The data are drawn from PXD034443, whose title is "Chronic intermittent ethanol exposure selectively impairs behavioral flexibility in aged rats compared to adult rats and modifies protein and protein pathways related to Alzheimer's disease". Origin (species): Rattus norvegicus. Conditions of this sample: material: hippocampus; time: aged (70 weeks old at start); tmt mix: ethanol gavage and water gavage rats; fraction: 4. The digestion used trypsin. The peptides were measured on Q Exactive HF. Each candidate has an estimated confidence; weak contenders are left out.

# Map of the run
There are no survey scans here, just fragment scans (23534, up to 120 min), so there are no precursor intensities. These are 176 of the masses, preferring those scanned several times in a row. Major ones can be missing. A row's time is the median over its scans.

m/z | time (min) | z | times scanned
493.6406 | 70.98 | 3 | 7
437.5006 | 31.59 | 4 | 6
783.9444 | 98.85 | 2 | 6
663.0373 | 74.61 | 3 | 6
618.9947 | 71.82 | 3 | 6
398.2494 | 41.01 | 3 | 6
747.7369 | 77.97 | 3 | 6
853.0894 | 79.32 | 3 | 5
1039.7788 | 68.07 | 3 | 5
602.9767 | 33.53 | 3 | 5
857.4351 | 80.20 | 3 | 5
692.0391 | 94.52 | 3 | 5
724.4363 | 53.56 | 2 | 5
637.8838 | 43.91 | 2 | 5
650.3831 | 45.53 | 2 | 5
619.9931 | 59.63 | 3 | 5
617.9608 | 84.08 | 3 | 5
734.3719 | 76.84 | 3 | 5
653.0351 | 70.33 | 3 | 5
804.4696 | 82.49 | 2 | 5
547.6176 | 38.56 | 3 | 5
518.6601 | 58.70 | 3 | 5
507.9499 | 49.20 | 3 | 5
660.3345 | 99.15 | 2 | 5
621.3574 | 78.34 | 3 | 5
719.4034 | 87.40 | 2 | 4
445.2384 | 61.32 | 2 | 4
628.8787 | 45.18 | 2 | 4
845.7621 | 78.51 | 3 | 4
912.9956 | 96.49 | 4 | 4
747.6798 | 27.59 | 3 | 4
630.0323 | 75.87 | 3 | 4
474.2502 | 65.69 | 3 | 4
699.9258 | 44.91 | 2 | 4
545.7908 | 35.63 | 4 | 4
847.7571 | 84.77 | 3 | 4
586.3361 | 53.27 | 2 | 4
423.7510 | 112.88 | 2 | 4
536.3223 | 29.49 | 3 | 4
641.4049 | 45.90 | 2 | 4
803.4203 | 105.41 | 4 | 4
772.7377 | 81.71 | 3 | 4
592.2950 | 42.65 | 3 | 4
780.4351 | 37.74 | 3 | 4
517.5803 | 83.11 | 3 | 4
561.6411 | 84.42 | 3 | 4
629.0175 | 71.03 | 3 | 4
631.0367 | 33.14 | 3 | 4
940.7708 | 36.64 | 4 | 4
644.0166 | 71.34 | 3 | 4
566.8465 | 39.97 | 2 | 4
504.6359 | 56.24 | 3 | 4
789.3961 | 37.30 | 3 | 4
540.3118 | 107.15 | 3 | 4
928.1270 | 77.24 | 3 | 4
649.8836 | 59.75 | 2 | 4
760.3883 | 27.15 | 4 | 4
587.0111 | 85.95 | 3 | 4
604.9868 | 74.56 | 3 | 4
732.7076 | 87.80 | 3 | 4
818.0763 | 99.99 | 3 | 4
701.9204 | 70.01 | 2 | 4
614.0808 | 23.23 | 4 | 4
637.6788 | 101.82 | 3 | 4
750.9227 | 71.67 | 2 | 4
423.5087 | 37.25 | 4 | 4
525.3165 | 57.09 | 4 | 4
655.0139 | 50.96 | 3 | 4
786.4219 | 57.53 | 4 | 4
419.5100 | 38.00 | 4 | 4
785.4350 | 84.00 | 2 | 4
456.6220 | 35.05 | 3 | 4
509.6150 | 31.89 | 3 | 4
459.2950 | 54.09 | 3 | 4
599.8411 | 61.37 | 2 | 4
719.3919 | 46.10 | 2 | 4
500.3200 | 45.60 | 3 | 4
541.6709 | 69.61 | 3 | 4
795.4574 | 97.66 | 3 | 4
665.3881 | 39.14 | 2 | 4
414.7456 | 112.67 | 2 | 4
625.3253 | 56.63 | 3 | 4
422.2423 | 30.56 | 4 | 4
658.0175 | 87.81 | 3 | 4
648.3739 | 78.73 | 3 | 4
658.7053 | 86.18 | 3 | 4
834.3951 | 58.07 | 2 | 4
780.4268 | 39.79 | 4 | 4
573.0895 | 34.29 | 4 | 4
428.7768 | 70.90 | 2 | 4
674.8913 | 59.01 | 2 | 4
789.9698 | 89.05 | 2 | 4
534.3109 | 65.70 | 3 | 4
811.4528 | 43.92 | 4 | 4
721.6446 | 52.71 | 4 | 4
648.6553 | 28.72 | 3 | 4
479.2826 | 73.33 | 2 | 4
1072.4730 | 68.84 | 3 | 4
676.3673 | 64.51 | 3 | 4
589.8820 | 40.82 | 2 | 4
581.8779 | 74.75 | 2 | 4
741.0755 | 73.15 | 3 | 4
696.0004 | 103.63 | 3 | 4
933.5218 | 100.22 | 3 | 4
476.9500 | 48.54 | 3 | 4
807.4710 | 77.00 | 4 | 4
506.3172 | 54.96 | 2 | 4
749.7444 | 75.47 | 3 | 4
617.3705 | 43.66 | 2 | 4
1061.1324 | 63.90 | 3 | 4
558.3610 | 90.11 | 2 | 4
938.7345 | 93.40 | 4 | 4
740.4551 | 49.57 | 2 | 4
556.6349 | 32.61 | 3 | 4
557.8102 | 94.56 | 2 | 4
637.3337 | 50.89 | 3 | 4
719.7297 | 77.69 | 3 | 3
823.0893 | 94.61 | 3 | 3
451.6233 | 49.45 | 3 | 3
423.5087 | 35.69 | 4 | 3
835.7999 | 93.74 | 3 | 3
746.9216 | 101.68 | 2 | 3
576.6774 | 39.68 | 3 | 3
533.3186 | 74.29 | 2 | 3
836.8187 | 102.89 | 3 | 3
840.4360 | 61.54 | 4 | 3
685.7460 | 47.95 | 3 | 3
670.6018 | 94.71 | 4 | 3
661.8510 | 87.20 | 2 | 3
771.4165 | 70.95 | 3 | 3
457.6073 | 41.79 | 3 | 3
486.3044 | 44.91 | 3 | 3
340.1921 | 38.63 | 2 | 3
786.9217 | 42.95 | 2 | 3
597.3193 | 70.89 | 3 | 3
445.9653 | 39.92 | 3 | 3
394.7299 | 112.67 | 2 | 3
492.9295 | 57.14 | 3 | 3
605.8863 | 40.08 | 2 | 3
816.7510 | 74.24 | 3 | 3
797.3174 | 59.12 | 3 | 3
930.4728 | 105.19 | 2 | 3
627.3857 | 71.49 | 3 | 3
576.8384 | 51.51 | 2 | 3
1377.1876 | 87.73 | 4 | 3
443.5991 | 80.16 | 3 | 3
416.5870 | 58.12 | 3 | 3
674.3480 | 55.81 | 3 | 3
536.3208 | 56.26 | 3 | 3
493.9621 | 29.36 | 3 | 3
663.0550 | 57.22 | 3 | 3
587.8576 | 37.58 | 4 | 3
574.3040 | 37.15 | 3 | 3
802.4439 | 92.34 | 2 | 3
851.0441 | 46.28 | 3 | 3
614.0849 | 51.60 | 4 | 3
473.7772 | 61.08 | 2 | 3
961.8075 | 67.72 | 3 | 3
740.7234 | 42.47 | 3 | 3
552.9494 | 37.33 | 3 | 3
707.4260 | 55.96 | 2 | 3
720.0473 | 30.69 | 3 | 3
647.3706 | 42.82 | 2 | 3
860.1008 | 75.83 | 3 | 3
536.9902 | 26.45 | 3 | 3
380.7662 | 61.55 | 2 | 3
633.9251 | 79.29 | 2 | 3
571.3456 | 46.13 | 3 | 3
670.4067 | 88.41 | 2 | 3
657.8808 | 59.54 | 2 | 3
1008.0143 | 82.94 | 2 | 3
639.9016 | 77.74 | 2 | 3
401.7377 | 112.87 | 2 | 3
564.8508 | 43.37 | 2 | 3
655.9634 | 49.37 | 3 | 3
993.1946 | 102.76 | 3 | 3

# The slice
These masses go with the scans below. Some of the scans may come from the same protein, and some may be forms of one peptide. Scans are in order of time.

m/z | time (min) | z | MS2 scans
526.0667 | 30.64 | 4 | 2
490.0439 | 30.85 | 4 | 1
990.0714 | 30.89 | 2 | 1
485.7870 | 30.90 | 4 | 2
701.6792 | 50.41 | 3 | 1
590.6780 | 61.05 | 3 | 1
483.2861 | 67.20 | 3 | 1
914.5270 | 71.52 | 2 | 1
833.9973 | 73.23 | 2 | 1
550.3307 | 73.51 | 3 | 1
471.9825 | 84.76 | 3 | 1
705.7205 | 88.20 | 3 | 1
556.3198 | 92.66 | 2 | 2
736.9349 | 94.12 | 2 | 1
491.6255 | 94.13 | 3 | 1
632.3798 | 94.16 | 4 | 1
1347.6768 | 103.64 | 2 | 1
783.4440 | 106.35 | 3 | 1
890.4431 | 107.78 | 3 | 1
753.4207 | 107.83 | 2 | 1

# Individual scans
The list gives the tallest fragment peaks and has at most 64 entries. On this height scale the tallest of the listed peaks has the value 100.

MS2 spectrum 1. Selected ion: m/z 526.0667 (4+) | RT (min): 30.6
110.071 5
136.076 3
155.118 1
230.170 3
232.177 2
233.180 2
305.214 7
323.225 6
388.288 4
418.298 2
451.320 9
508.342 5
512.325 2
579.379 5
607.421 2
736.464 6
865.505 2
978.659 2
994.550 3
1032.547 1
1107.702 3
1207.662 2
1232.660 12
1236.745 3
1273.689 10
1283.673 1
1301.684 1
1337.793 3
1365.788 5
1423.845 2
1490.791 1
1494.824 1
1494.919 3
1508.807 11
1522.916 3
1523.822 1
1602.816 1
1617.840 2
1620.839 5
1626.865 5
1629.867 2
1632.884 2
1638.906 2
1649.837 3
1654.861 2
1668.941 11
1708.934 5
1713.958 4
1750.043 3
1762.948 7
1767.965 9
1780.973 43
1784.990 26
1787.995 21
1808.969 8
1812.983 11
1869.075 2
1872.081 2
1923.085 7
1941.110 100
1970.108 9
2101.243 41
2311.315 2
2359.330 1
Explained peaks: y1+ +K(+304.21) at 451.320; y2+ +R at 607.421; y3+ +E at 736.464; y4+ +E at 865.505; y5+ +E at 994.550; b1+ +(+304.21)-L at 418.298; b3+ +QK(+304.21) at 978.659; b4+ +E at 1107.702; b5+ +E at 1236.745; b6+ +E at 1365.788; b7+ +E at 1494.824; a6+ at 1337.793; parent+ at 2101.243; intact tag at 305.214
Likeliest peptide: (+304.21)-LQK(+304.21)EEEERK(+304.21)
Confidence: 0.90
Next best: none
Source protein: Calcium-dependent secretion activator 1 (Cadps, Q62717)

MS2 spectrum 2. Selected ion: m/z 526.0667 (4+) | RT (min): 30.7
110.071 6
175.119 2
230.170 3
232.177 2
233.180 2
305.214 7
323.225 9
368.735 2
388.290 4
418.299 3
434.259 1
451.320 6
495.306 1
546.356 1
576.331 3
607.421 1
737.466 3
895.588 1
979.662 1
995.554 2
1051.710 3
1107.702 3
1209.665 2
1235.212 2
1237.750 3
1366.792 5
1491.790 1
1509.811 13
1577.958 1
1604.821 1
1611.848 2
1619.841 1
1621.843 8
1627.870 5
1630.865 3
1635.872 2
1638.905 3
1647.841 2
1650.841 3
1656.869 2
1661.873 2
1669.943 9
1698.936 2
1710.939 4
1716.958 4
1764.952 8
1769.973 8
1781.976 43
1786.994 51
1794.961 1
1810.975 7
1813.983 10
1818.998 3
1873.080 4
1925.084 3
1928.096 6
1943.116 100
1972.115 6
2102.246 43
Same precursor as scan 1 and at about the same time. Shared peaks include that scan's b1+, b4+, y1+ and y2+.
Explained peaks: y1+ +K(+304.21) at 451.320; y2+ +R at 607.421; y3++ +E at 368.735; b1+ +(+304.21)-L at 418.299; b2+ +Q at 546.356; b4+ +K(+304.21)E at 1107.702; intact tag at 305.214
Likeliest peptide: (+304.21)-LQK(+304.21)EEEERK(+304.21)
Confidence: 0.90
Next best: none
Source protein: Calcium-dependent secretion activator 1 (Cadps, Q62717)

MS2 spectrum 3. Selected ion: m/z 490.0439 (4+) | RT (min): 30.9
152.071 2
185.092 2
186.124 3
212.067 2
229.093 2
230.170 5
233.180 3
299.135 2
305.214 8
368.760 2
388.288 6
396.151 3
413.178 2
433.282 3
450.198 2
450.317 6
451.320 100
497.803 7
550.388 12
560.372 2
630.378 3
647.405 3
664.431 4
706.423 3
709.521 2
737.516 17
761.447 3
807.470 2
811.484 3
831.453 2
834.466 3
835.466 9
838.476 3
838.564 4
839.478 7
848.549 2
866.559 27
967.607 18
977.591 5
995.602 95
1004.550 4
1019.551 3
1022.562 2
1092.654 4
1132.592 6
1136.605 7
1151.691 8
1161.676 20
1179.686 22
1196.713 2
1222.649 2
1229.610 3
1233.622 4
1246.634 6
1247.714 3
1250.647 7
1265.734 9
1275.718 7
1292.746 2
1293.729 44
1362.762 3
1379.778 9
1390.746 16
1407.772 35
Explained peaks: y1+ +K(+304.21) at 451.320; y2+ +V at 550.388; y3+ +N at 664.431; b1+ +(+304.21)-K(+304.21) at 737.516; b2+ +E at 866.559; b3+ +E at 995.602; b4+ +P at 1092.654; b5+ +S at 1179.686; b6+ +N at 1293.729; b7+ +N at 1407.772; y3-NH3+ at 647.405; y4-NH3+ at 761.447; b2-H2O+ at 848.549; b3-H2O+ at 977.591; b5-H2O+ at 1161.676; b6-H2O+ at 1275.718; b7-NH3+ at 1390.746; a1+ at 709.521; a2+ at 838.564; a3+ at 967.607; a5+ at 1151.691; a6+ at 1265.734; a7+ at 1379.778; internal-PS at 185.092; internal-NN at 229.093; internal-PSN at 299.135; internal-PSNN at 413.178; intact tag at 305.214
Likeliest peptide: (+304.21)-K(+304.21)EEPSNNVK(+304.21)
Confidence: 0.99
Next best: none
Source protein: Importin subunit beta-1 (Kpnb1, F2Z3Q8)

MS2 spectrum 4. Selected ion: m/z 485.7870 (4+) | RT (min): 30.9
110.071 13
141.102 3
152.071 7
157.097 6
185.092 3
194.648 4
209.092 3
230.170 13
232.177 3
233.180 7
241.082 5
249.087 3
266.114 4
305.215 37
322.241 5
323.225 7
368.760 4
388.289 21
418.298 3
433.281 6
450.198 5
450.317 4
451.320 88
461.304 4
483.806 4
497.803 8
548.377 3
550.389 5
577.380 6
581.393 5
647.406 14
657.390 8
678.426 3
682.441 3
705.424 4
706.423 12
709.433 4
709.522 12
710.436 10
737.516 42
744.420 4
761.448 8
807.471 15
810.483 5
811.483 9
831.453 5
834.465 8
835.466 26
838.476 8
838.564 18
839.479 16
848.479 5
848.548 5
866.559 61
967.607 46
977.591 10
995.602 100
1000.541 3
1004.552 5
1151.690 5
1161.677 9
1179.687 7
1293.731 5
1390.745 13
Compared with scan 3, the neutral mass is about 17.03 Da lighter. Recurring here: that scan's b1+, b2+, b3+, b5+, b6+, y1+ and y2+. Moved by the same mass: that scan's b7+ to 1390.745, y3+ to 647.406.
Explained peaks: y1+ +K(+304.21) at 451.320; y2+ +V at 550.389; y3+ +N(-17.03) at 647.406; y4+ +N at 761.448; y5+ +S at 848.479; b1+ +(+304.21)-K(+304.21) at 737.516; b2+ +E at 866.559; b3+ +E at 995.602; b5+ +PS at 1179.687; b6+ +N at 1293.731; b7+ +N(-17.03) at 1390.745; y4-NH3+ at 744.420; y5-NH3+ at 831.453; b2-H2O+ at 848.548; b3-H2O+ at 977.591; b5-H2O+ at 1161.677; a1+ at 709.522; a2+ at 838.564; a3+ at 967.607; a5+ at 1151.690; internal-PS-CO at 157.097; internal-PS at 185.092; intact tag at 305.215
Likeliest peptide: (+304.21)-K(+304.21)EEPSNN(-17.03)VK(+304.21)
Confidence: 0.85
Next best: none
Source protein: Importin subunit beta-1 (Kpnb1, F2Z3Q8)

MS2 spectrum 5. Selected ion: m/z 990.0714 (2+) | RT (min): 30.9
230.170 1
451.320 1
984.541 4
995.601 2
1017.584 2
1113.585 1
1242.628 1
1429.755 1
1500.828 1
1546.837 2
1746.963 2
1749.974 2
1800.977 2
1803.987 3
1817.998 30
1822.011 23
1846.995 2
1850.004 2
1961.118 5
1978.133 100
Explained peaks: y1+ +K(+304.21) at 451.320; y7+ at 1113.585; y8+ +E at 1242.628; b3+ +(+304.21)-K(+304.21)EE(+21.98) at 1017.584; b7+ at 1429.755
Likeliest peptide: (+304.21)-K(+304.21)EEPSNNVK(+304.21) with a sodium ion in place of a proton (+21.982 Da) (unlocalised)
Confidence: 0.40
Next best: none
Source protein: Importin subunit beta-1 (Kpnb1, F2Z3Q8), if the peptide is right

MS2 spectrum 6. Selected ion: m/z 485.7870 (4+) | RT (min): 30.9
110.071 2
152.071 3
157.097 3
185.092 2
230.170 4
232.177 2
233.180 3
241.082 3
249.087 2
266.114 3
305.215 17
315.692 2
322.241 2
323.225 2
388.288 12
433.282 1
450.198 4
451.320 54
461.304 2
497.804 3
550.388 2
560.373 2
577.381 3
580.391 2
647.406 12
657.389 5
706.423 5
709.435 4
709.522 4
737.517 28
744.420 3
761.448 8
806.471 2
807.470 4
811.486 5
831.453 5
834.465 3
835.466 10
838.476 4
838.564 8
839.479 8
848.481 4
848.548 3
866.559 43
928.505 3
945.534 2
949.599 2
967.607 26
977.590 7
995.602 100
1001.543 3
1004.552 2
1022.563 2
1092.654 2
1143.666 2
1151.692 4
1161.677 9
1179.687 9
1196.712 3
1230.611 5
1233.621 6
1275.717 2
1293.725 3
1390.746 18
The same precursor as scan 4 and at about the same time. Shared peaks include scan 4's b5+, b6+, b7+, y1+, y2+, y3+, y4+ and y5+.
Explained peaks: y1+ +K(+304.21) at 451.320; y2+ +V at 550.388; y3+ +N(-17.03) at 647.406; y4+ +N at 761.448; y5+ +S at 848.481; y6+ +P at 945.534; b1+ +(+304.21)-K(+304.21) at 737.517; b2+ +E at 866.559; b3+ +E at 995.602; b4+ +P at 1092.654; b5+ +S at 1179.687; b6+ +N at 1293.725; b7+ +N(-17.03) at 1390.746; y3-NH3++ at 315.692; y4-NH3+ at 744.420; y5-NH3+ at 831.453; y6-NH3+ at 928.505; b2-H2O+ at 848.548; b3-H2O+ at 977.590; b5-H2O+ at 1161.677; b6-H2O+ at 1275.717; a1+ at 709.522; a2+ at 838.564; a3+ at 967.607; a5+ at 1151.692; internal-PS-CO at 157.097; internal-PS at 185.092; intact tag at 305.215
Likeliest peptide: (+304.21)-K(+304.21)EEPSNN(-17.03)VK(+304.21)
Confidence: 0.85
Next best: none
Source protein: Importin subunit beta-1 (Kpnb1, F2Z3Q8)

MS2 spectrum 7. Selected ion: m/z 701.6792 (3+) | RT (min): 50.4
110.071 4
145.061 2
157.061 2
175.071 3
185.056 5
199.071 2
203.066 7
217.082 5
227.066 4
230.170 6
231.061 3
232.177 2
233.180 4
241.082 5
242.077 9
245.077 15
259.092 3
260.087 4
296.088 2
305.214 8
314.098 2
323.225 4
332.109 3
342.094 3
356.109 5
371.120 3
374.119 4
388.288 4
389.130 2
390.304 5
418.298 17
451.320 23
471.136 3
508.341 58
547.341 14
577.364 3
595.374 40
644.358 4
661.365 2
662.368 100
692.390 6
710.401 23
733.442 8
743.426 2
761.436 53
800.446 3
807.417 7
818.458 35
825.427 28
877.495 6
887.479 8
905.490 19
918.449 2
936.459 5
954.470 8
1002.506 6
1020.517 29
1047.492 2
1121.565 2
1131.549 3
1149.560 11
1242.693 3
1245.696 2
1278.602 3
Explained peaks: y1+ +K(+304.21) at 451.320; y2+ +G at 508.341; y3+ +S at 595.374; y4+ +D at 710.401; y5+ +D at 825.427; y6+ +E at 954.470; b1+ +(+304.21)-I at 418.298; b2+ +E at 547.341; b3+ +D at 662.368; b4+ +V at 761.436; b5+ +G at 818.458; b6+ +S at 905.490; b7+ +D at 1020.517; b8+ +E at 1149.560; b9+ +E at 1278.602; y3-H2O+ at 577.364; y4-H2O+ at 692.390; y5-H2O+ at 807.417; y6-H2O+ at 936.459; b3-H2O+ at 644.358; b4-H2O+ at 743.426; b5-H2O+ at 800.446; b6-H2O+ at 887.479; b7-H2O+ at 1002.506; b8-H2O+ at 1131.549; a1+ at 390.304; a4+ at 733.442; a6+ at 877.495; a8+ at 1121.565; internal-GS at 145.061; internal-SD-CO at 175.071; internal-SD-H2O at 185.056; internal-SD at 203.066; internal-ED-CO at 217.082; internal-ED-H2O at 227.066; internal-DD at 231.061; internal-EE-H2O at 241.082; internal-GSD-H2O at 242.077; internal-ED at 245.077; internal-EE at 259.092; internal-GSD at 260.087; internal-SDE-H2O at 314.098; internal-SDE at 332.109; internal-DEE-H2O at 356.109; internal-DEE at 374.119; internal-GSDE at 389.130; intact tag at 305.214
Likeliest peptide: (+304.21)-IEDVGSDEEDDSGK(+304.21)
Confidence: 0.99
Next best: none
Source protein: Heat shock protein HSP 90-beta (Hsp90ab1, P34058)

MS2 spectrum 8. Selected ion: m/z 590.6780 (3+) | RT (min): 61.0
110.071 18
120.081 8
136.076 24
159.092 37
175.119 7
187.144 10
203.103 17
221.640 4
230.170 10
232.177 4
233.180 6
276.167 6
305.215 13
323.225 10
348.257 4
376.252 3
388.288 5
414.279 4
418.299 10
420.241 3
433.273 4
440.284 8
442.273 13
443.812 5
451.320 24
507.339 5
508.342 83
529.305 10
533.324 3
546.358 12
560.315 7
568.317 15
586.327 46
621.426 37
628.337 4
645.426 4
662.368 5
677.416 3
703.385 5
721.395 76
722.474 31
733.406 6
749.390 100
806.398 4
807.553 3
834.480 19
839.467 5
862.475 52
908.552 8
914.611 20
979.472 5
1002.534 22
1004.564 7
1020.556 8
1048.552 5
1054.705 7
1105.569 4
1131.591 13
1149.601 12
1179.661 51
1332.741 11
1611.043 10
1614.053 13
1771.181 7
Explained peaks: y1+ +K(+304.21) at 451.320; y2+ +G at 508.342; y3+ +I at 621.426; y4+ +T at 722.474; y5+ +W at 908.552; b1+ +(+304.21)-H at 442.273; b1++ at 221.640; b2+ +S at 529.305; b3+ +G at 586.327; b4+ +Y at 749.390; b5+ +L at 862.475; b6+ +W at 1048.552; b7+ +T at 1149.601; b3-H2O+ at 568.317; b7-H2O+ at 1131.591; a1+ at 414.279; a4+ at 721.395; a5+ at 834.480; a6+ at 1020.556; H immonium at 110.071; Y immonium at 136.076; W immonium at 159.092; intact tag at 305.215
Likeliest peptide: (+304.21)-HSGYLWTIGK(+304.21)
Confidence: 0.99
Next best: none
Source protein: Calcium-dependent secretion activator 1 (Cadps, Q62717)

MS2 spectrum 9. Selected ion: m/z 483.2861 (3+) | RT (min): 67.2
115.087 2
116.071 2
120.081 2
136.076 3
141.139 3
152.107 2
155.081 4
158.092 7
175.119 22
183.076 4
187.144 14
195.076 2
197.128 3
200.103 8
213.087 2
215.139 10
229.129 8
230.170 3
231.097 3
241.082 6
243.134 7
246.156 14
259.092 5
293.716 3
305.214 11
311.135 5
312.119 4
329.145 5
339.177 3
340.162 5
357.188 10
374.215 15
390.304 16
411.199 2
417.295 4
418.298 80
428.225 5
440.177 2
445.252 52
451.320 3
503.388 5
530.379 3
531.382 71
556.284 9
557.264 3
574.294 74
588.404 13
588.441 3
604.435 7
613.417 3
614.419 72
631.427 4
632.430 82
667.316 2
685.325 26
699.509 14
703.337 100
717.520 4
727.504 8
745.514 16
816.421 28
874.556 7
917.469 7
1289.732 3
Explained peaks: y1+ +R at 175.119; y2+ +A at 246.156; y3+ +Q at 374.215; y4+ +A at 445.252; y5+ +E at 574.294; y6+ +E at 703.337; y7+ +L at 816.421; y8+ +T at 917.469; b1+ +(+304.21)-L at 418.298; b2+ +L at 531.382; b3+ +T at 632.430; b4+ +L at 745.514; b5+ +E at 874.556; y1-NH3+ at 158.092; y2-NH3+ at 229.129; y3-NH3+ at 357.188; y4-NH3+ at 428.225; y5-H2O+ at 556.284; y5-NH3+ at 557.264; y6-H2O+ at 685.325; b3-H2O+ at 614.419; b4-H2O+ at 727.504; a1+ at 390.304; a2+ at 503.388; a3+ at 604.435; a4+ at 717.520; internal-LT-CO at 187.144; internal-LT-H2O at 197.128; internal-AQ at 200.103; internal-LT at 215.139; internal-EE-CO at 231.097; internal-EE-H2O at 241.082; internal-LE at 243.134; internal-EE at 259.092; internal-EAQ-H2O at 311.135; internal-EAQ at 329.145; intact tag at 305.214
Likeliest peptide: (+304.21)-LLTLEEAQAR
Confidence: 0.99
Next best: none
Source protein: Rho GTPase activating protein 32 (Arhgap32, A0ABK0LN08)

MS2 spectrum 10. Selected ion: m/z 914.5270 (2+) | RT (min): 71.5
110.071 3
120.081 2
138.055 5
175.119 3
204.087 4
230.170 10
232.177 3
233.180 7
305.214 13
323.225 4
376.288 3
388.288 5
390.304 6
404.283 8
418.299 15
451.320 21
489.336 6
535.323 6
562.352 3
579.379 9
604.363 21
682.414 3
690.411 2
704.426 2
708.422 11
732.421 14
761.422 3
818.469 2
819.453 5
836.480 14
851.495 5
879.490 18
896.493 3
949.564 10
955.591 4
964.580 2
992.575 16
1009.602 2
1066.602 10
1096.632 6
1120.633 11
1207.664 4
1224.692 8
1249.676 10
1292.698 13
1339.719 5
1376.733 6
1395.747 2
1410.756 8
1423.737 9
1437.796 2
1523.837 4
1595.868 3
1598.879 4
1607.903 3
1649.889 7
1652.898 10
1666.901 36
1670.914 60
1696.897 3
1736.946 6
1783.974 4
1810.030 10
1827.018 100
Explained peaks: y1+ +K(+304.21) at 451.320; y2+ +Q at 579.379; y3+ +E at 708.422; y4+ +Q at 836.480; y5+ +L at 949.564; y6+ +F at 1096.632; y7+ +Q at 1224.692; y8+ +D at 1339.719; y9+ +A at 1410.756; b1+ +(+304.21)-L at 418.299; b2+ +A at 489.336; b3+ +D at 604.363; b4+ +Q at 732.421; b5+ +F at 879.490; b6+ +L at 992.575; b7+ +Q at 1120.633; b8+ +E at 1249.676; y2-NH3+ at 562.352; y3-H2O+ at 690.411; y4-H2O+ at 818.469; y4-NH3+ at 819.453; y7-NH3+ at 1207.664; a1+ at 390.304; a4+ at 704.426; a5+ at 851.495; a6+ at 964.580; F immonium at 120.081; intact tag at 305.214
Likeliest peptide: (+304.21)-LADQFLQEQK(+304.21)
Confidence: 0.99
Next best: none
Source protein: Protein GOLM2 (Golm2, D3ZW58)

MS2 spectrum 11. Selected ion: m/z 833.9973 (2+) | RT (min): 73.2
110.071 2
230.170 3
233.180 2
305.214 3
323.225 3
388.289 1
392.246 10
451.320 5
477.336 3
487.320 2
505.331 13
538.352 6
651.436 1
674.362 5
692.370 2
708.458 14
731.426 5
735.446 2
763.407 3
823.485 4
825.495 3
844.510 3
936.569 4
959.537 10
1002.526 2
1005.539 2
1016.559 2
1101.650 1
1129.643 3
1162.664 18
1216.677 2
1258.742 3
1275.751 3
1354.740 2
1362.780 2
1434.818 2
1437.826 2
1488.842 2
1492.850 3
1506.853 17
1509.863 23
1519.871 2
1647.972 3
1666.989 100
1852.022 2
Explained peaks: y1+ +K(+304.21) at 451.320; y2+ +S at 538.352; y3+ +L at 651.436; y4+ +G at 708.458; y5+ +D at 823.485; y6+ +I at 936.569; y8+ +PE at 1162.664; y9+ +L at 1275.751; b1+ +(+304.21)-S at 392.246; b2+ +L at 505.331; b4+ +PE at 731.426; b5+ +I at 844.510; b6+ +D at 959.537; b7+ +G at 1016.559; b8+ +L at 1129.643; b9+ +S at 1216.677; b2-H2O+ at 487.320; a2+ at 477.336; a8+ at 1101.650; parent+ at 1666.989; intact tag at 305.214
Likeliest peptide: (+304.21)-SLPEIDGLSK(+304.21)
Confidence: 0.99
Next best: none
Source protein: Calcium-dependent secretion activator 1 (Cadps, Q62717)

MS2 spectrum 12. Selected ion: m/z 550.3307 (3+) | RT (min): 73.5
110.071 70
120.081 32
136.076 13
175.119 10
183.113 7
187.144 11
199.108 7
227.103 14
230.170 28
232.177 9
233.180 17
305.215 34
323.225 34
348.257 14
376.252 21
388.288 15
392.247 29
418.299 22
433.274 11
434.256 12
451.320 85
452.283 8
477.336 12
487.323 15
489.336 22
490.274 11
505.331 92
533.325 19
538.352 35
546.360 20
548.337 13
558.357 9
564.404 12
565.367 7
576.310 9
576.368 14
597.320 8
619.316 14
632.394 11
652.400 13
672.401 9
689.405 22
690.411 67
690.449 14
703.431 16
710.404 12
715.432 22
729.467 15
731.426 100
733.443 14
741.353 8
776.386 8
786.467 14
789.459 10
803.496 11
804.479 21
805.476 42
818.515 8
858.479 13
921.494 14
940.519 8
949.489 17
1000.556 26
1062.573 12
Explained peaks: y1+ +K(+304.21) at 451.320; y2+ +S at 538.352; y5+ +D(-18.01)GL at 805.476; b1+ +(+304.21)-S at 392.247; b2+ +L at 505.331; b4+ +PE at 731.426; y4-H2O+ at 690.449; b2-H2O+ at 487.323; a2+ at 477.336; a4+ at 703.431; intact tag at 305.215
Likeliest peptide: (+304.21)-SLPEID(-18.01)GLSK(+304.21)
Confidence: 0.50
Next best: none
Source protein: Calcium-dependent secretion activator 1 (Cadps, Q62717), if the peptide is right

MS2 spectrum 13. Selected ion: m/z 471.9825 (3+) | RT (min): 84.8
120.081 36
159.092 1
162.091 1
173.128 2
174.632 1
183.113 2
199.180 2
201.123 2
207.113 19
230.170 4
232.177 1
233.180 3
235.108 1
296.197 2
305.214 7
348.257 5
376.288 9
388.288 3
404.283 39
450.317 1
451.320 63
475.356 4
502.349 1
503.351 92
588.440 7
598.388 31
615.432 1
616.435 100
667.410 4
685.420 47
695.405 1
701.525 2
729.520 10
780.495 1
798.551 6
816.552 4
Explained peaks: y1+ +K(+304.21) at 451.320; y2+ +F at 598.388; y3+ +S at 685.420; b1+ +(+304.21)-V at 404.283; b2+ +V at 503.351; b3+ +L at 616.435; b4+ +I at 729.520; b5+ +S at 816.552; y3-H2O+ at 667.410; y4-H2O+ at 780.495; a1+ at 376.288; a2+ at 475.356; a3+ at 588.440; a4+ at 701.525; internal-IS-CO at 173.128; internal-IS-H2O at 183.113; internal-IS at 201.123; internal-SF-CO at 207.113; internal-SF at 235.108; F immonium at 120.081; intact tag at 305.214
Likeliest peptide: (+304.21)-VVLISFK(+304.21)
Confidence: 0.99
Next best: none
Source protein: Ceramide-1-phosphate transfer protein (Cptp, Q5XIS2)

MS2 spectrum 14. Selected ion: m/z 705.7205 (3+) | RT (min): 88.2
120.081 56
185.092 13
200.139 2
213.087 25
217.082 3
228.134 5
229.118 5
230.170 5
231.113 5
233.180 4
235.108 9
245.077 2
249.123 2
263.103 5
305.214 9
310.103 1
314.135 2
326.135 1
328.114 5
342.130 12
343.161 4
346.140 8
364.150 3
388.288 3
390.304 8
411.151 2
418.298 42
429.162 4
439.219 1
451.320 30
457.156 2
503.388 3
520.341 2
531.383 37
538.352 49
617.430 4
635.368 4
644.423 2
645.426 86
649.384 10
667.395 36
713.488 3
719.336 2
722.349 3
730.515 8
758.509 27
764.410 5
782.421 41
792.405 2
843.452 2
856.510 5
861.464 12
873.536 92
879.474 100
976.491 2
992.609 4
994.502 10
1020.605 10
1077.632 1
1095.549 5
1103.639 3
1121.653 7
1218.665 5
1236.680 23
Explained peaks: y1+ +K(+304.21) at 451.320; y2+ +S at 538.352; y3+ +E at 667.395; y4+ +D at 782.421; y5+ +P at 879.474; y6+ +D at 994.502; y7+ +T at 1095.549; b1+ +(+304.21)-L at 418.298; b2+ +I at 531.383; b3+ +N at 645.426; b4+ +I at 758.509; b5+ +D at 873.536; b6+ +F at 1020.605; b7+ +T at 1121.653; b8+ +D at 1236.680; y2-H2O+ at 520.341; y3-H2O+ at 649.384; y4-H2O+ at 764.410; y5-H2O+ at 861.464; y6-H2O+ at 976.491; b5-NH3+ at 856.510; b7-H2O+ at 1103.639; b8-H2O+ at 1218.665; a1+ at 390.304; a2+ at 503.388; a3+ at 617.430; a4+ at 730.515; a6+ at 992.609; internal-DP-CO at 185.092; internal-IN-CO at 200.139; internal-DP at 213.087; internal-TD at 217.082; internal-IN at 228.134; internal-ID at 229.118; internal-FT-H2O at 231.113; internal-DF-CO at 235.108; internal-DE at 245.077; internal-FT at 249.123; internal-DF at 263.103; internal-TDP at 314.135; internal-DPD at 328.114; internal-PDE at 342.130; internal-NID at 343.161; internal-DFT-H2O at 346.140; internal-DFT at 364.150; internal-TDPD at 429.162; internal-DPDE at 457.156; F immonium at 120.081; intact tag at 305.214
Likeliest peptide: (+304.21)-LINIDFTDPDESK(+304.21)
Confidence: 0.99
Next best: none
Source protein: Prolyl endopeptidase (Prep, O70196)

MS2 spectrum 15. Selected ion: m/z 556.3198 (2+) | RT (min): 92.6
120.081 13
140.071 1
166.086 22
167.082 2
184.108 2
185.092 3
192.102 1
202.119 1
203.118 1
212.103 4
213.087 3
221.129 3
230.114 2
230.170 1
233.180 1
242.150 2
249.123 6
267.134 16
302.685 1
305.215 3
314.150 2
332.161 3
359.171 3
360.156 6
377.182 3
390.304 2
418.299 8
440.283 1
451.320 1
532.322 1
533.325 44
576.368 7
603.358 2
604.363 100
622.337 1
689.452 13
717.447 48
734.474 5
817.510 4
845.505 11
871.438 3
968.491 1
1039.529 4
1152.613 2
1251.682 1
Explained peaks: y1+ +F at 166.086; y2+ +T at 267.134; b1+ +(+304.21)-L at 418.299; b2+ +D at 533.325; b3+ +A at 604.363; b4+ +L at 717.447; b5+ +Q at 845.505; y2-H2O+ at 249.123; y3-H2O+ at 377.182; a1+ at 390.304; a3+ at 576.368; a4+ at 689.452; a5+ at 817.510; internal-QT-CO at 202.119; internal-QT-H2O at 212.103; internal-QT at 230.114; internal-LQ at 242.150; F immonium at 120.081; intact tag at 305.215
Likeliest peptide: (+304.21)-LDALQTF
Confidence: 0.99
Next best: none
Source protein: Calcium-dependent secretion activator 1 (Cadps, Q62717)

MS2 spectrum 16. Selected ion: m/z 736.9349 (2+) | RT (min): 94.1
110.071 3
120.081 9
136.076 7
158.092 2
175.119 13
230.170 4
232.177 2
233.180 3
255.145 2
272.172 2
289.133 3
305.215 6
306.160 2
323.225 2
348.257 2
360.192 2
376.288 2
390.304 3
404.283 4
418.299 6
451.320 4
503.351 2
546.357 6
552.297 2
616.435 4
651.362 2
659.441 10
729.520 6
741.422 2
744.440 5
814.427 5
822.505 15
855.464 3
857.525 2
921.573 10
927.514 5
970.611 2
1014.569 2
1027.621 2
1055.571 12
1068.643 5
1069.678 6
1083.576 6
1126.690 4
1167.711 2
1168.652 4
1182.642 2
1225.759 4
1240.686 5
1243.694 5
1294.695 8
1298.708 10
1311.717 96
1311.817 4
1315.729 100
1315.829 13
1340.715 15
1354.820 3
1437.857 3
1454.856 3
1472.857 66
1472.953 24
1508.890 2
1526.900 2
Explained peaks: y1+ +R at 175.119; y2+ +M at 306.160; y4+ +FV at 552.297; y5+ +V at 651.362; y6+ +Y at 814.427; y7+ +L at 927.514; y8+ +Q at 1055.571; b1+ +(+304.21)-L at 418.299; b2+ +Q at 546.357; b3+ +L at 659.441; b4+ +Y at 822.505; b5+ +V at 921.573; b6+ +F at 1068.643; b7+ +V at 1167.711; y1-NH3+ at 158.092; y2-NH3+ at 289.133; a1+ at 390.304; parent+ at 1472.857; F immonium at 120.081; Y immonium at 136.076; intact tag at 305.215
Likeliest peptide: (+304.21)-LQLYVFVMR
Confidence: 0.99
Next best: none
Source protein: Calcium-dependent secretion activator 1 (Cadps, Q62717)

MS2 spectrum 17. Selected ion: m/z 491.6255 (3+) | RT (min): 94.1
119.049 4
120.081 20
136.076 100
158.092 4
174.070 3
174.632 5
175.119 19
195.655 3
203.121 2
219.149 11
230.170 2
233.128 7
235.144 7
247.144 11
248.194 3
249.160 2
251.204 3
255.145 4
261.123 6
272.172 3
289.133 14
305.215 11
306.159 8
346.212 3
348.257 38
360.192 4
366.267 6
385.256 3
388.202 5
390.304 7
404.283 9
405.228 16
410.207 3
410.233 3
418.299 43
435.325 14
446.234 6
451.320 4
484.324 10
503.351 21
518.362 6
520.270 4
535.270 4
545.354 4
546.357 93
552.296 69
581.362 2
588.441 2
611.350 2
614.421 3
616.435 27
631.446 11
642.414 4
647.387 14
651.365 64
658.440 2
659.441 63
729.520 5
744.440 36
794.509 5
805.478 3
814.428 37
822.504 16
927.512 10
Same neutral mass as scan 16, at another charge and at about the same time. Recurring here: that scan's b3+, b4+, y1+, y2+, y4+, y5+, y6+ and y7+.
Explained peaks: y1+ +R at 175.119; y2+ +M at 306.159; y3+ +V at 405.228; y4+ +F at 552.296; y5+ +V at 651.365; y6+ +Y at 814.428; y7+ +L at 927.512; b1+ +(+304.21)-L at 418.299; b2+ +Q at 546.357; b3+ +L at 659.441; b4+ +Y at 822.504; y1-NH3+ at 158.092; y2-NH3+ at 289.133; y3-NH3+ at 388.202; y4-NH3+ at 535.270; b3-NH3+ at 642.414; b4-NH3+ at 805.478; a1+ at 390.304; a2+ at 518.362; a3+ at 631.446; a4+ at 794.509; internal-VF-CO at 219.149; internal-VF at 247.144; internal-VFV at 346.212; internal-YVF at 410.207; F immonium at 120.081; Y immonium at 136.076; intact tag at 305.215
Likeliest peptide: (+304.21)-LQLYVFVMR
Confidence: 0.99
Next best: none
Source protein: Calcium-dependent secretion activator 1 (Cadps, Q62717)

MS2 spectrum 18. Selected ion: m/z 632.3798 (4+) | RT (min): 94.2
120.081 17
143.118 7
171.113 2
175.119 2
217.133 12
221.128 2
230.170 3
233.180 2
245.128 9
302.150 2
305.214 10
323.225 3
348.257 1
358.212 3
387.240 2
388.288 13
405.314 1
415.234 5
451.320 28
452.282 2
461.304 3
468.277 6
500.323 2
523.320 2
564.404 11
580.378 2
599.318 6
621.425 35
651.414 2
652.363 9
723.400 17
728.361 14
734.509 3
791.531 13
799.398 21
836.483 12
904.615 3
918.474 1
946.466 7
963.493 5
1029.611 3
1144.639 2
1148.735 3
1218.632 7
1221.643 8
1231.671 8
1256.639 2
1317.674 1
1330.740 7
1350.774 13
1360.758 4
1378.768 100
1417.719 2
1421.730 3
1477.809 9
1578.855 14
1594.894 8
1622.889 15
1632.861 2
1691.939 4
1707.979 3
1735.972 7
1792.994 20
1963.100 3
Explained peaks: y1+ +K(+304.21) at 451.320; y2+ +L at 564.404; y3+ +G at 621.425; y4+ +I at 734.509; y5+ +G at 791.531; y6+ +L at 904.615; y8+ +PF at 1148.735; b1+ +(+304.21)-Y at 468.277; b2+ +M at 599.318; b3+ +E at 728.361; b4+ +A at 799.398; b5+ +F at 946.466; b6+ +K(+304.21) at 1378.768; b8+ +PF at 1622.889; b9+ +L at 1735.972; b10+ +G at 1792.994; b12+ +IG at 1963.100; b6-H2O+ at 1360.758; a5+ at 918.474; a6+ at 1350.774; a8+ at 1594.894; a9+ at 1707.979; internal-LG-CO at 143.118; internal-LG at 171.113; internal-PF-CO at 217.133; internal-PF at 245.128; internal-PFL at 358.212; internal-PFLG at 415.234; internal-FK(+304.21) at 580.378; internal-AFK(+304.21) at 651.414; F immonium at 120.081; intact tag at 305.214
Likeliest peptide: (+304.21)-YMEAFK(+304.21)PFLGIGLK(+304.21)
Confidence: 0.99
Next best: none
Source protein: Importin subunit beta-1 (Kpnb1, F2Z3Q8)

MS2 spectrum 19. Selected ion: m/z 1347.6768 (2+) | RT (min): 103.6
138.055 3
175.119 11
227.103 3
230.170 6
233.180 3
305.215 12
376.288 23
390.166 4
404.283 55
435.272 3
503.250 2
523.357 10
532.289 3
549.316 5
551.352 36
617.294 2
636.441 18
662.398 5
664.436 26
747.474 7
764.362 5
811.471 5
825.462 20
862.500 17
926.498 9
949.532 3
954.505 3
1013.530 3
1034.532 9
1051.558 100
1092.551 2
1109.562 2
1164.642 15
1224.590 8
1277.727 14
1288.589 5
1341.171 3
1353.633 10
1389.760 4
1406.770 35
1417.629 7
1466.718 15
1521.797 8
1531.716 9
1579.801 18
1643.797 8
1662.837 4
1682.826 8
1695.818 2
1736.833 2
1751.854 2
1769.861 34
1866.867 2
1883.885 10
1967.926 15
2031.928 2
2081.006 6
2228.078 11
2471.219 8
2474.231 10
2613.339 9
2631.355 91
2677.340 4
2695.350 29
Explained peaks: y1+ +R at 175.119; y3+ +FI at 435.272; y4+ +N at 549.316; y5+ +L at 662.398; y6+ +Y at 825.462; y7+ +E at 954.505; y8+ +P at 1051.558; y9+ +I at 1164.642; y10+ +L at 1277.727; y11+ +E at 1406.770; y12+ +D at 1521.797; y15+ +DSC(+57.02) at 1883.885; b1+ +(+304.21)-V at 404.283; b2+ +F at 551.352; b3+ +I at 664.436; b4+ +M(+15.99) at 811.471; b5+ +D at 926.498; b6+ +S at 1013.530; b8+ +C(+57.02)D at 1288.589; b9+ +E at 1417.629; b11+ +LI at 1643.797; y4-NH3+ at 532.289; y8-NH3+ at 1034.532; y15-NH3+ at 1866.867; b4-CH4SO+ at 747.474; b5-CH4SO+ at 862.500; b6-CH4SO+ at 949.532; b7-CH4SO+ at 1109.562; b8-CH4SO+ at 1224.590; b9-CH4SO+ at 1353.633; b10-CH4SO+ at 1466.718; b11-CH4SO+ at 1579.801; a1+ at 376.288; a2+ at 523.357; a3+ at 636.441; internal-PE at 227.103; internal-PEY at 390.166; internal-IPEY at 503.250; internal-PEYLN at 617.294; internal-PEYLNF at 764.362; intact tag at 305.215
Likeliest peptide: (+304.21)-VFIM(+15.99)DSC(+57.02)DELIPEYLNFIR
Confidence: 0.99
Next best: none
Source protein: Heat shock protein HSP 90-beta (Hsp90ab1, P34058)

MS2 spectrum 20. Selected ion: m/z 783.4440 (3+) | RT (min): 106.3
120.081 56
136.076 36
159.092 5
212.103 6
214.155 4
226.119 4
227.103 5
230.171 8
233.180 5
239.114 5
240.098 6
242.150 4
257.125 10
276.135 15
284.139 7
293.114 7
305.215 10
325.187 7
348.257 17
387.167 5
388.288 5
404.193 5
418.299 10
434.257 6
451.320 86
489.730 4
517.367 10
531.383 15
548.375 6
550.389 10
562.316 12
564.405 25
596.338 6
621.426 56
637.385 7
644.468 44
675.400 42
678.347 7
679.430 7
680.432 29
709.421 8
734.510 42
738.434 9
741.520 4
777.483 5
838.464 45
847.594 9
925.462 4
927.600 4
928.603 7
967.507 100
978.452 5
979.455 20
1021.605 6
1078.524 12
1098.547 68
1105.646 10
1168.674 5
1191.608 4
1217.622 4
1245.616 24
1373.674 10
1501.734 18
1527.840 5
Explained peaks: y1+ +K(+304.21) at 451.320; y2+ +I at 564.405; y3+ +G at 621.426; y4+ +L at 734.510; y5+ +I at 847.594; y12+++ at 596.338; b1+ +(+304.21)-E at 434.257; b2+ +Q at 562.316; b3+ +L at 675.400; b4+ +Y at 838.464; b5+ +E at 967.507; b6+ +M at 1098.547; b7+ +F at 1245.616; b8+ +Q at 1373.674; b9+ +Q at 1501.734; a7+ at 1217.622; internal-QL-CO at 214.155; internal-QL at 242.150; internal-QQ at 257.125; internal-FQ at 276.135; internal-YE at 293.114; internal-FQQ at 404.193; F immonium at 120.081; Y immonium at 136.076; intact tag at 305.215
Likeliest peptide: (+304.21)-EQLYEMFQQILGIK(+304.21)
Confidence: 0.99
Next best: none
Source protein: a variant or close relative of Calcium-dependent secretion activator 1 (Cadps, Q62717)

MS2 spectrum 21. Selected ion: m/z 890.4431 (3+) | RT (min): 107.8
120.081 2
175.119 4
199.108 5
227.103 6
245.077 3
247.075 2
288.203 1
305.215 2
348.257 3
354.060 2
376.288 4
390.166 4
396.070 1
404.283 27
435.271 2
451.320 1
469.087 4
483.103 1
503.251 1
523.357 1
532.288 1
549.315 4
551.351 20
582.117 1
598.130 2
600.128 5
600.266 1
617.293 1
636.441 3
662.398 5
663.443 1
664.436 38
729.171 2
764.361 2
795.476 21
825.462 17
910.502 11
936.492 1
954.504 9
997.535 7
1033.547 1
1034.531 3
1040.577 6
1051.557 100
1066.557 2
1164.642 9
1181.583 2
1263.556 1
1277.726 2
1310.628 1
Relative to scan 19, the neutral mass is about 25.03 Da lighter. Recurring here: that scan's y3+, y4+, y5+, y6+, y7+, y8+, y9+ and y10+. Moved by the same mass: scan 19's b8+ to 1263.556.
Explained peaks: y1+ +R at 175.119; y2+ +I at 288.203; y3+ +F at 435.271; y4+ +N at 549.315; y5+ +L at 662.398; y6+ +Y at 825.462; y7+ +E at 954.504; y8+ +P at 1051.557; y9+ +I at 1164.642; y10+ +L at 1277.726; b1+ +(+304.21)-V at 404.283; b2+ +F at 551.351; b3+ +I at 664.436; b4+ +M at 795.476; b5+ +D at 910.502; b6+ +S at 997.535; b8+ +C(+47.98)D at 1263.556; y4-NH3+ at 532.288; y7-H2O+ at 936.492; y8-H2O+ at 1033.547; y8-NH3+ at 1034.531; a1+ at 376.288; a2+ at 523.357; a3+ at 636.441; internal-PE-CO at 199.108; internal-PE at 227.103; internal-DE at 245.077; internal-MD at 247.075; internal-DSC(+47.98) at 354.060; internal-PEY at 390.166; internal-C(+47.98)DE at 396.070; internal-DSC(+47.98)D at 469.087; internal-SC(+47.98)DE at 483.103; internal-IPEY at 503.251; internal-PEYLN at 617.293; internal-PEYLNF at 764.361; F immonium at 120.081; intact tag at 305.215
Likeliest peptide: (+304.21)-VFIMDSC(+47.98)DELIPEYLNFIR
Confidence: 0.90
Next best: none
Source protein: Heat shock protein HSP 90-beta (Hsp90ab1, P34058)

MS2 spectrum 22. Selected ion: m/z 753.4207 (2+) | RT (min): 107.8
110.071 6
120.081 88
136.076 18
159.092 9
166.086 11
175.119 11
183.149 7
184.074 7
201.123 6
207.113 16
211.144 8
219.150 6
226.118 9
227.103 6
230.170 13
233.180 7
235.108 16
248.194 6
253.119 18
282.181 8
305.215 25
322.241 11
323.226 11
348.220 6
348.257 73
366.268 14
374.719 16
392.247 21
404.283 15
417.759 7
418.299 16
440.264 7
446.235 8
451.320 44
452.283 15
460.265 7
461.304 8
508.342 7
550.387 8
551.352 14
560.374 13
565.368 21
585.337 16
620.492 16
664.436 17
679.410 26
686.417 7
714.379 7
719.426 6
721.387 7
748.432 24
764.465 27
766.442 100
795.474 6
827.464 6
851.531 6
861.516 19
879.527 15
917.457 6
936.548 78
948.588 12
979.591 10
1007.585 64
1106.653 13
Explained peaks: y1+ +F at 166.086; y2+ +S at 253.119; b1+ +(+304.21)-F at 452.283; b2+ +L at 565.368; b3+ +N at 679.410; b4+ +S at 766.442; b5+ +L at 879.527; b6+ +G at 936.548; b7+ +A at 1007.585; b8+ +V at 1106.653; y2-H2O+ at 235.108; b4-H2O+ at 748.432; b5-H2O+ at 861.516; a5+ at 851.531; a7+ at 979.591; internal-SL at 201.123; F immonium at 120.081; intact tag at 305.215
Likeliest peptide: (+304.21)-FLNSLGAVFSF
Confidence: 0.99
Next best: none
Source protein: Ceramide-1-phosphate transfer protein (Cptp, Q5XIS2)

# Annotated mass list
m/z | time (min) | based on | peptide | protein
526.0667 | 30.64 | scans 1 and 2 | (+304.21)-LQK(+304.21)EEEERK(+304.21) | Cadps
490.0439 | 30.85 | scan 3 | (+304.21)-K(+304.21)EEPSNNVK(+304.21) | Kpnb1
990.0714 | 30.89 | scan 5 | (+304.21)-K(+304.21)EEPSNNVK(+304.21) and a sodium ion in place of a proton (+21.982 Da), position not fixed by the fragments (only a guess) | Kpnb1, if the peptide is right
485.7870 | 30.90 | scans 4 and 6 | (+304.21)-K(+304.21)EEPSNN(-17.03)VK(+304.21) | Kpnb1
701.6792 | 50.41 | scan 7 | (+304.21)-IEDVGSDEEDDSGK(+304.21) | Hsp90ab1
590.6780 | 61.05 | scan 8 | (+304.21)-HSGYLWTIGK(+304.21) | Cadps
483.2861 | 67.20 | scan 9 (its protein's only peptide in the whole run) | (+304.21)-LLTLEEAQAR | Arhgap32 (rests on one peptide)
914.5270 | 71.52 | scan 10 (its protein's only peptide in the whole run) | (+304.21)-LADQFLQEQK(+304.21) | Golm2 (rests on one peptide)
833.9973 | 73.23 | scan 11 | (+304.21)-SLPEIDGLSK(+304.21) | Cadps
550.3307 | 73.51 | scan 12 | (+304.21)-SLPEID(-18.01)GLSK(+304.21) (only a guess) | Cadps, if the peptide is right
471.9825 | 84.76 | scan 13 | (+304.21)-VVLISFK(+304.21) | Cptp
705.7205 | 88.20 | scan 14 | (+304.21)-LINIDFTDPDESK(+304.21) | Prep
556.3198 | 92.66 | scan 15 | (+304.21)-LDALQTF | Cadps
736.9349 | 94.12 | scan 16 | (+304.21)-LQLYVFVMR | Cadps
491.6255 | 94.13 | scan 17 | (+304.21)-LQLYVFVMR | Cadps
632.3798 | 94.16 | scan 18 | (+304.21)-YMEAFK(+304.21)PFLGIGLK(+304.21) | Kpnb1
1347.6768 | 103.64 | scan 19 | (+304.21)-VFIM(+15.99)DSC(+57.02)DELIPEYLNFIR | Hsp90ab1
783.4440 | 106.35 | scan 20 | (+304.21)-EQLYEMFQQILGIK(+304.21) | a variant or close relative of Cadps
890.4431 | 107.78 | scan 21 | (+304.21)-VFIMDSC(+47.98)DELIPEYLNFIR | Hsp90ab1
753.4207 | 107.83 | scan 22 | (+304.21)-FLNSLGAVFSF | Cptp

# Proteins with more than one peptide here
- Scans 1, 2, 8, 11, 15, 16, 17 and 20: 6 peptides of Calcium-dependent secretion activator 1 (Cadps, Q62717) or of its close relatives. Scan 12 may belong here too.
- Scans 3, 4, 6 and 18: 2 peptides of Importin subunit beta-1 (Kpnb1, F2Z3Q8). These scans cover residues 183-191 and 646-659 of its 876 residues. Scan 5 may belong here too.
- Scans 7, 19 and 21: 2 peptides of Heat shock protein HSP 90-beta (Hsp90ab1, P34058). These scans cover residues 250-263 and 360-378 of its 724 residues.
- Scans 13 and 22: 2 peptides of Ceramide-1-phosphate transfer protein (Cptp, Q5XIS2). These scans cover residues 12-18 and 42-52 of its 216 residues.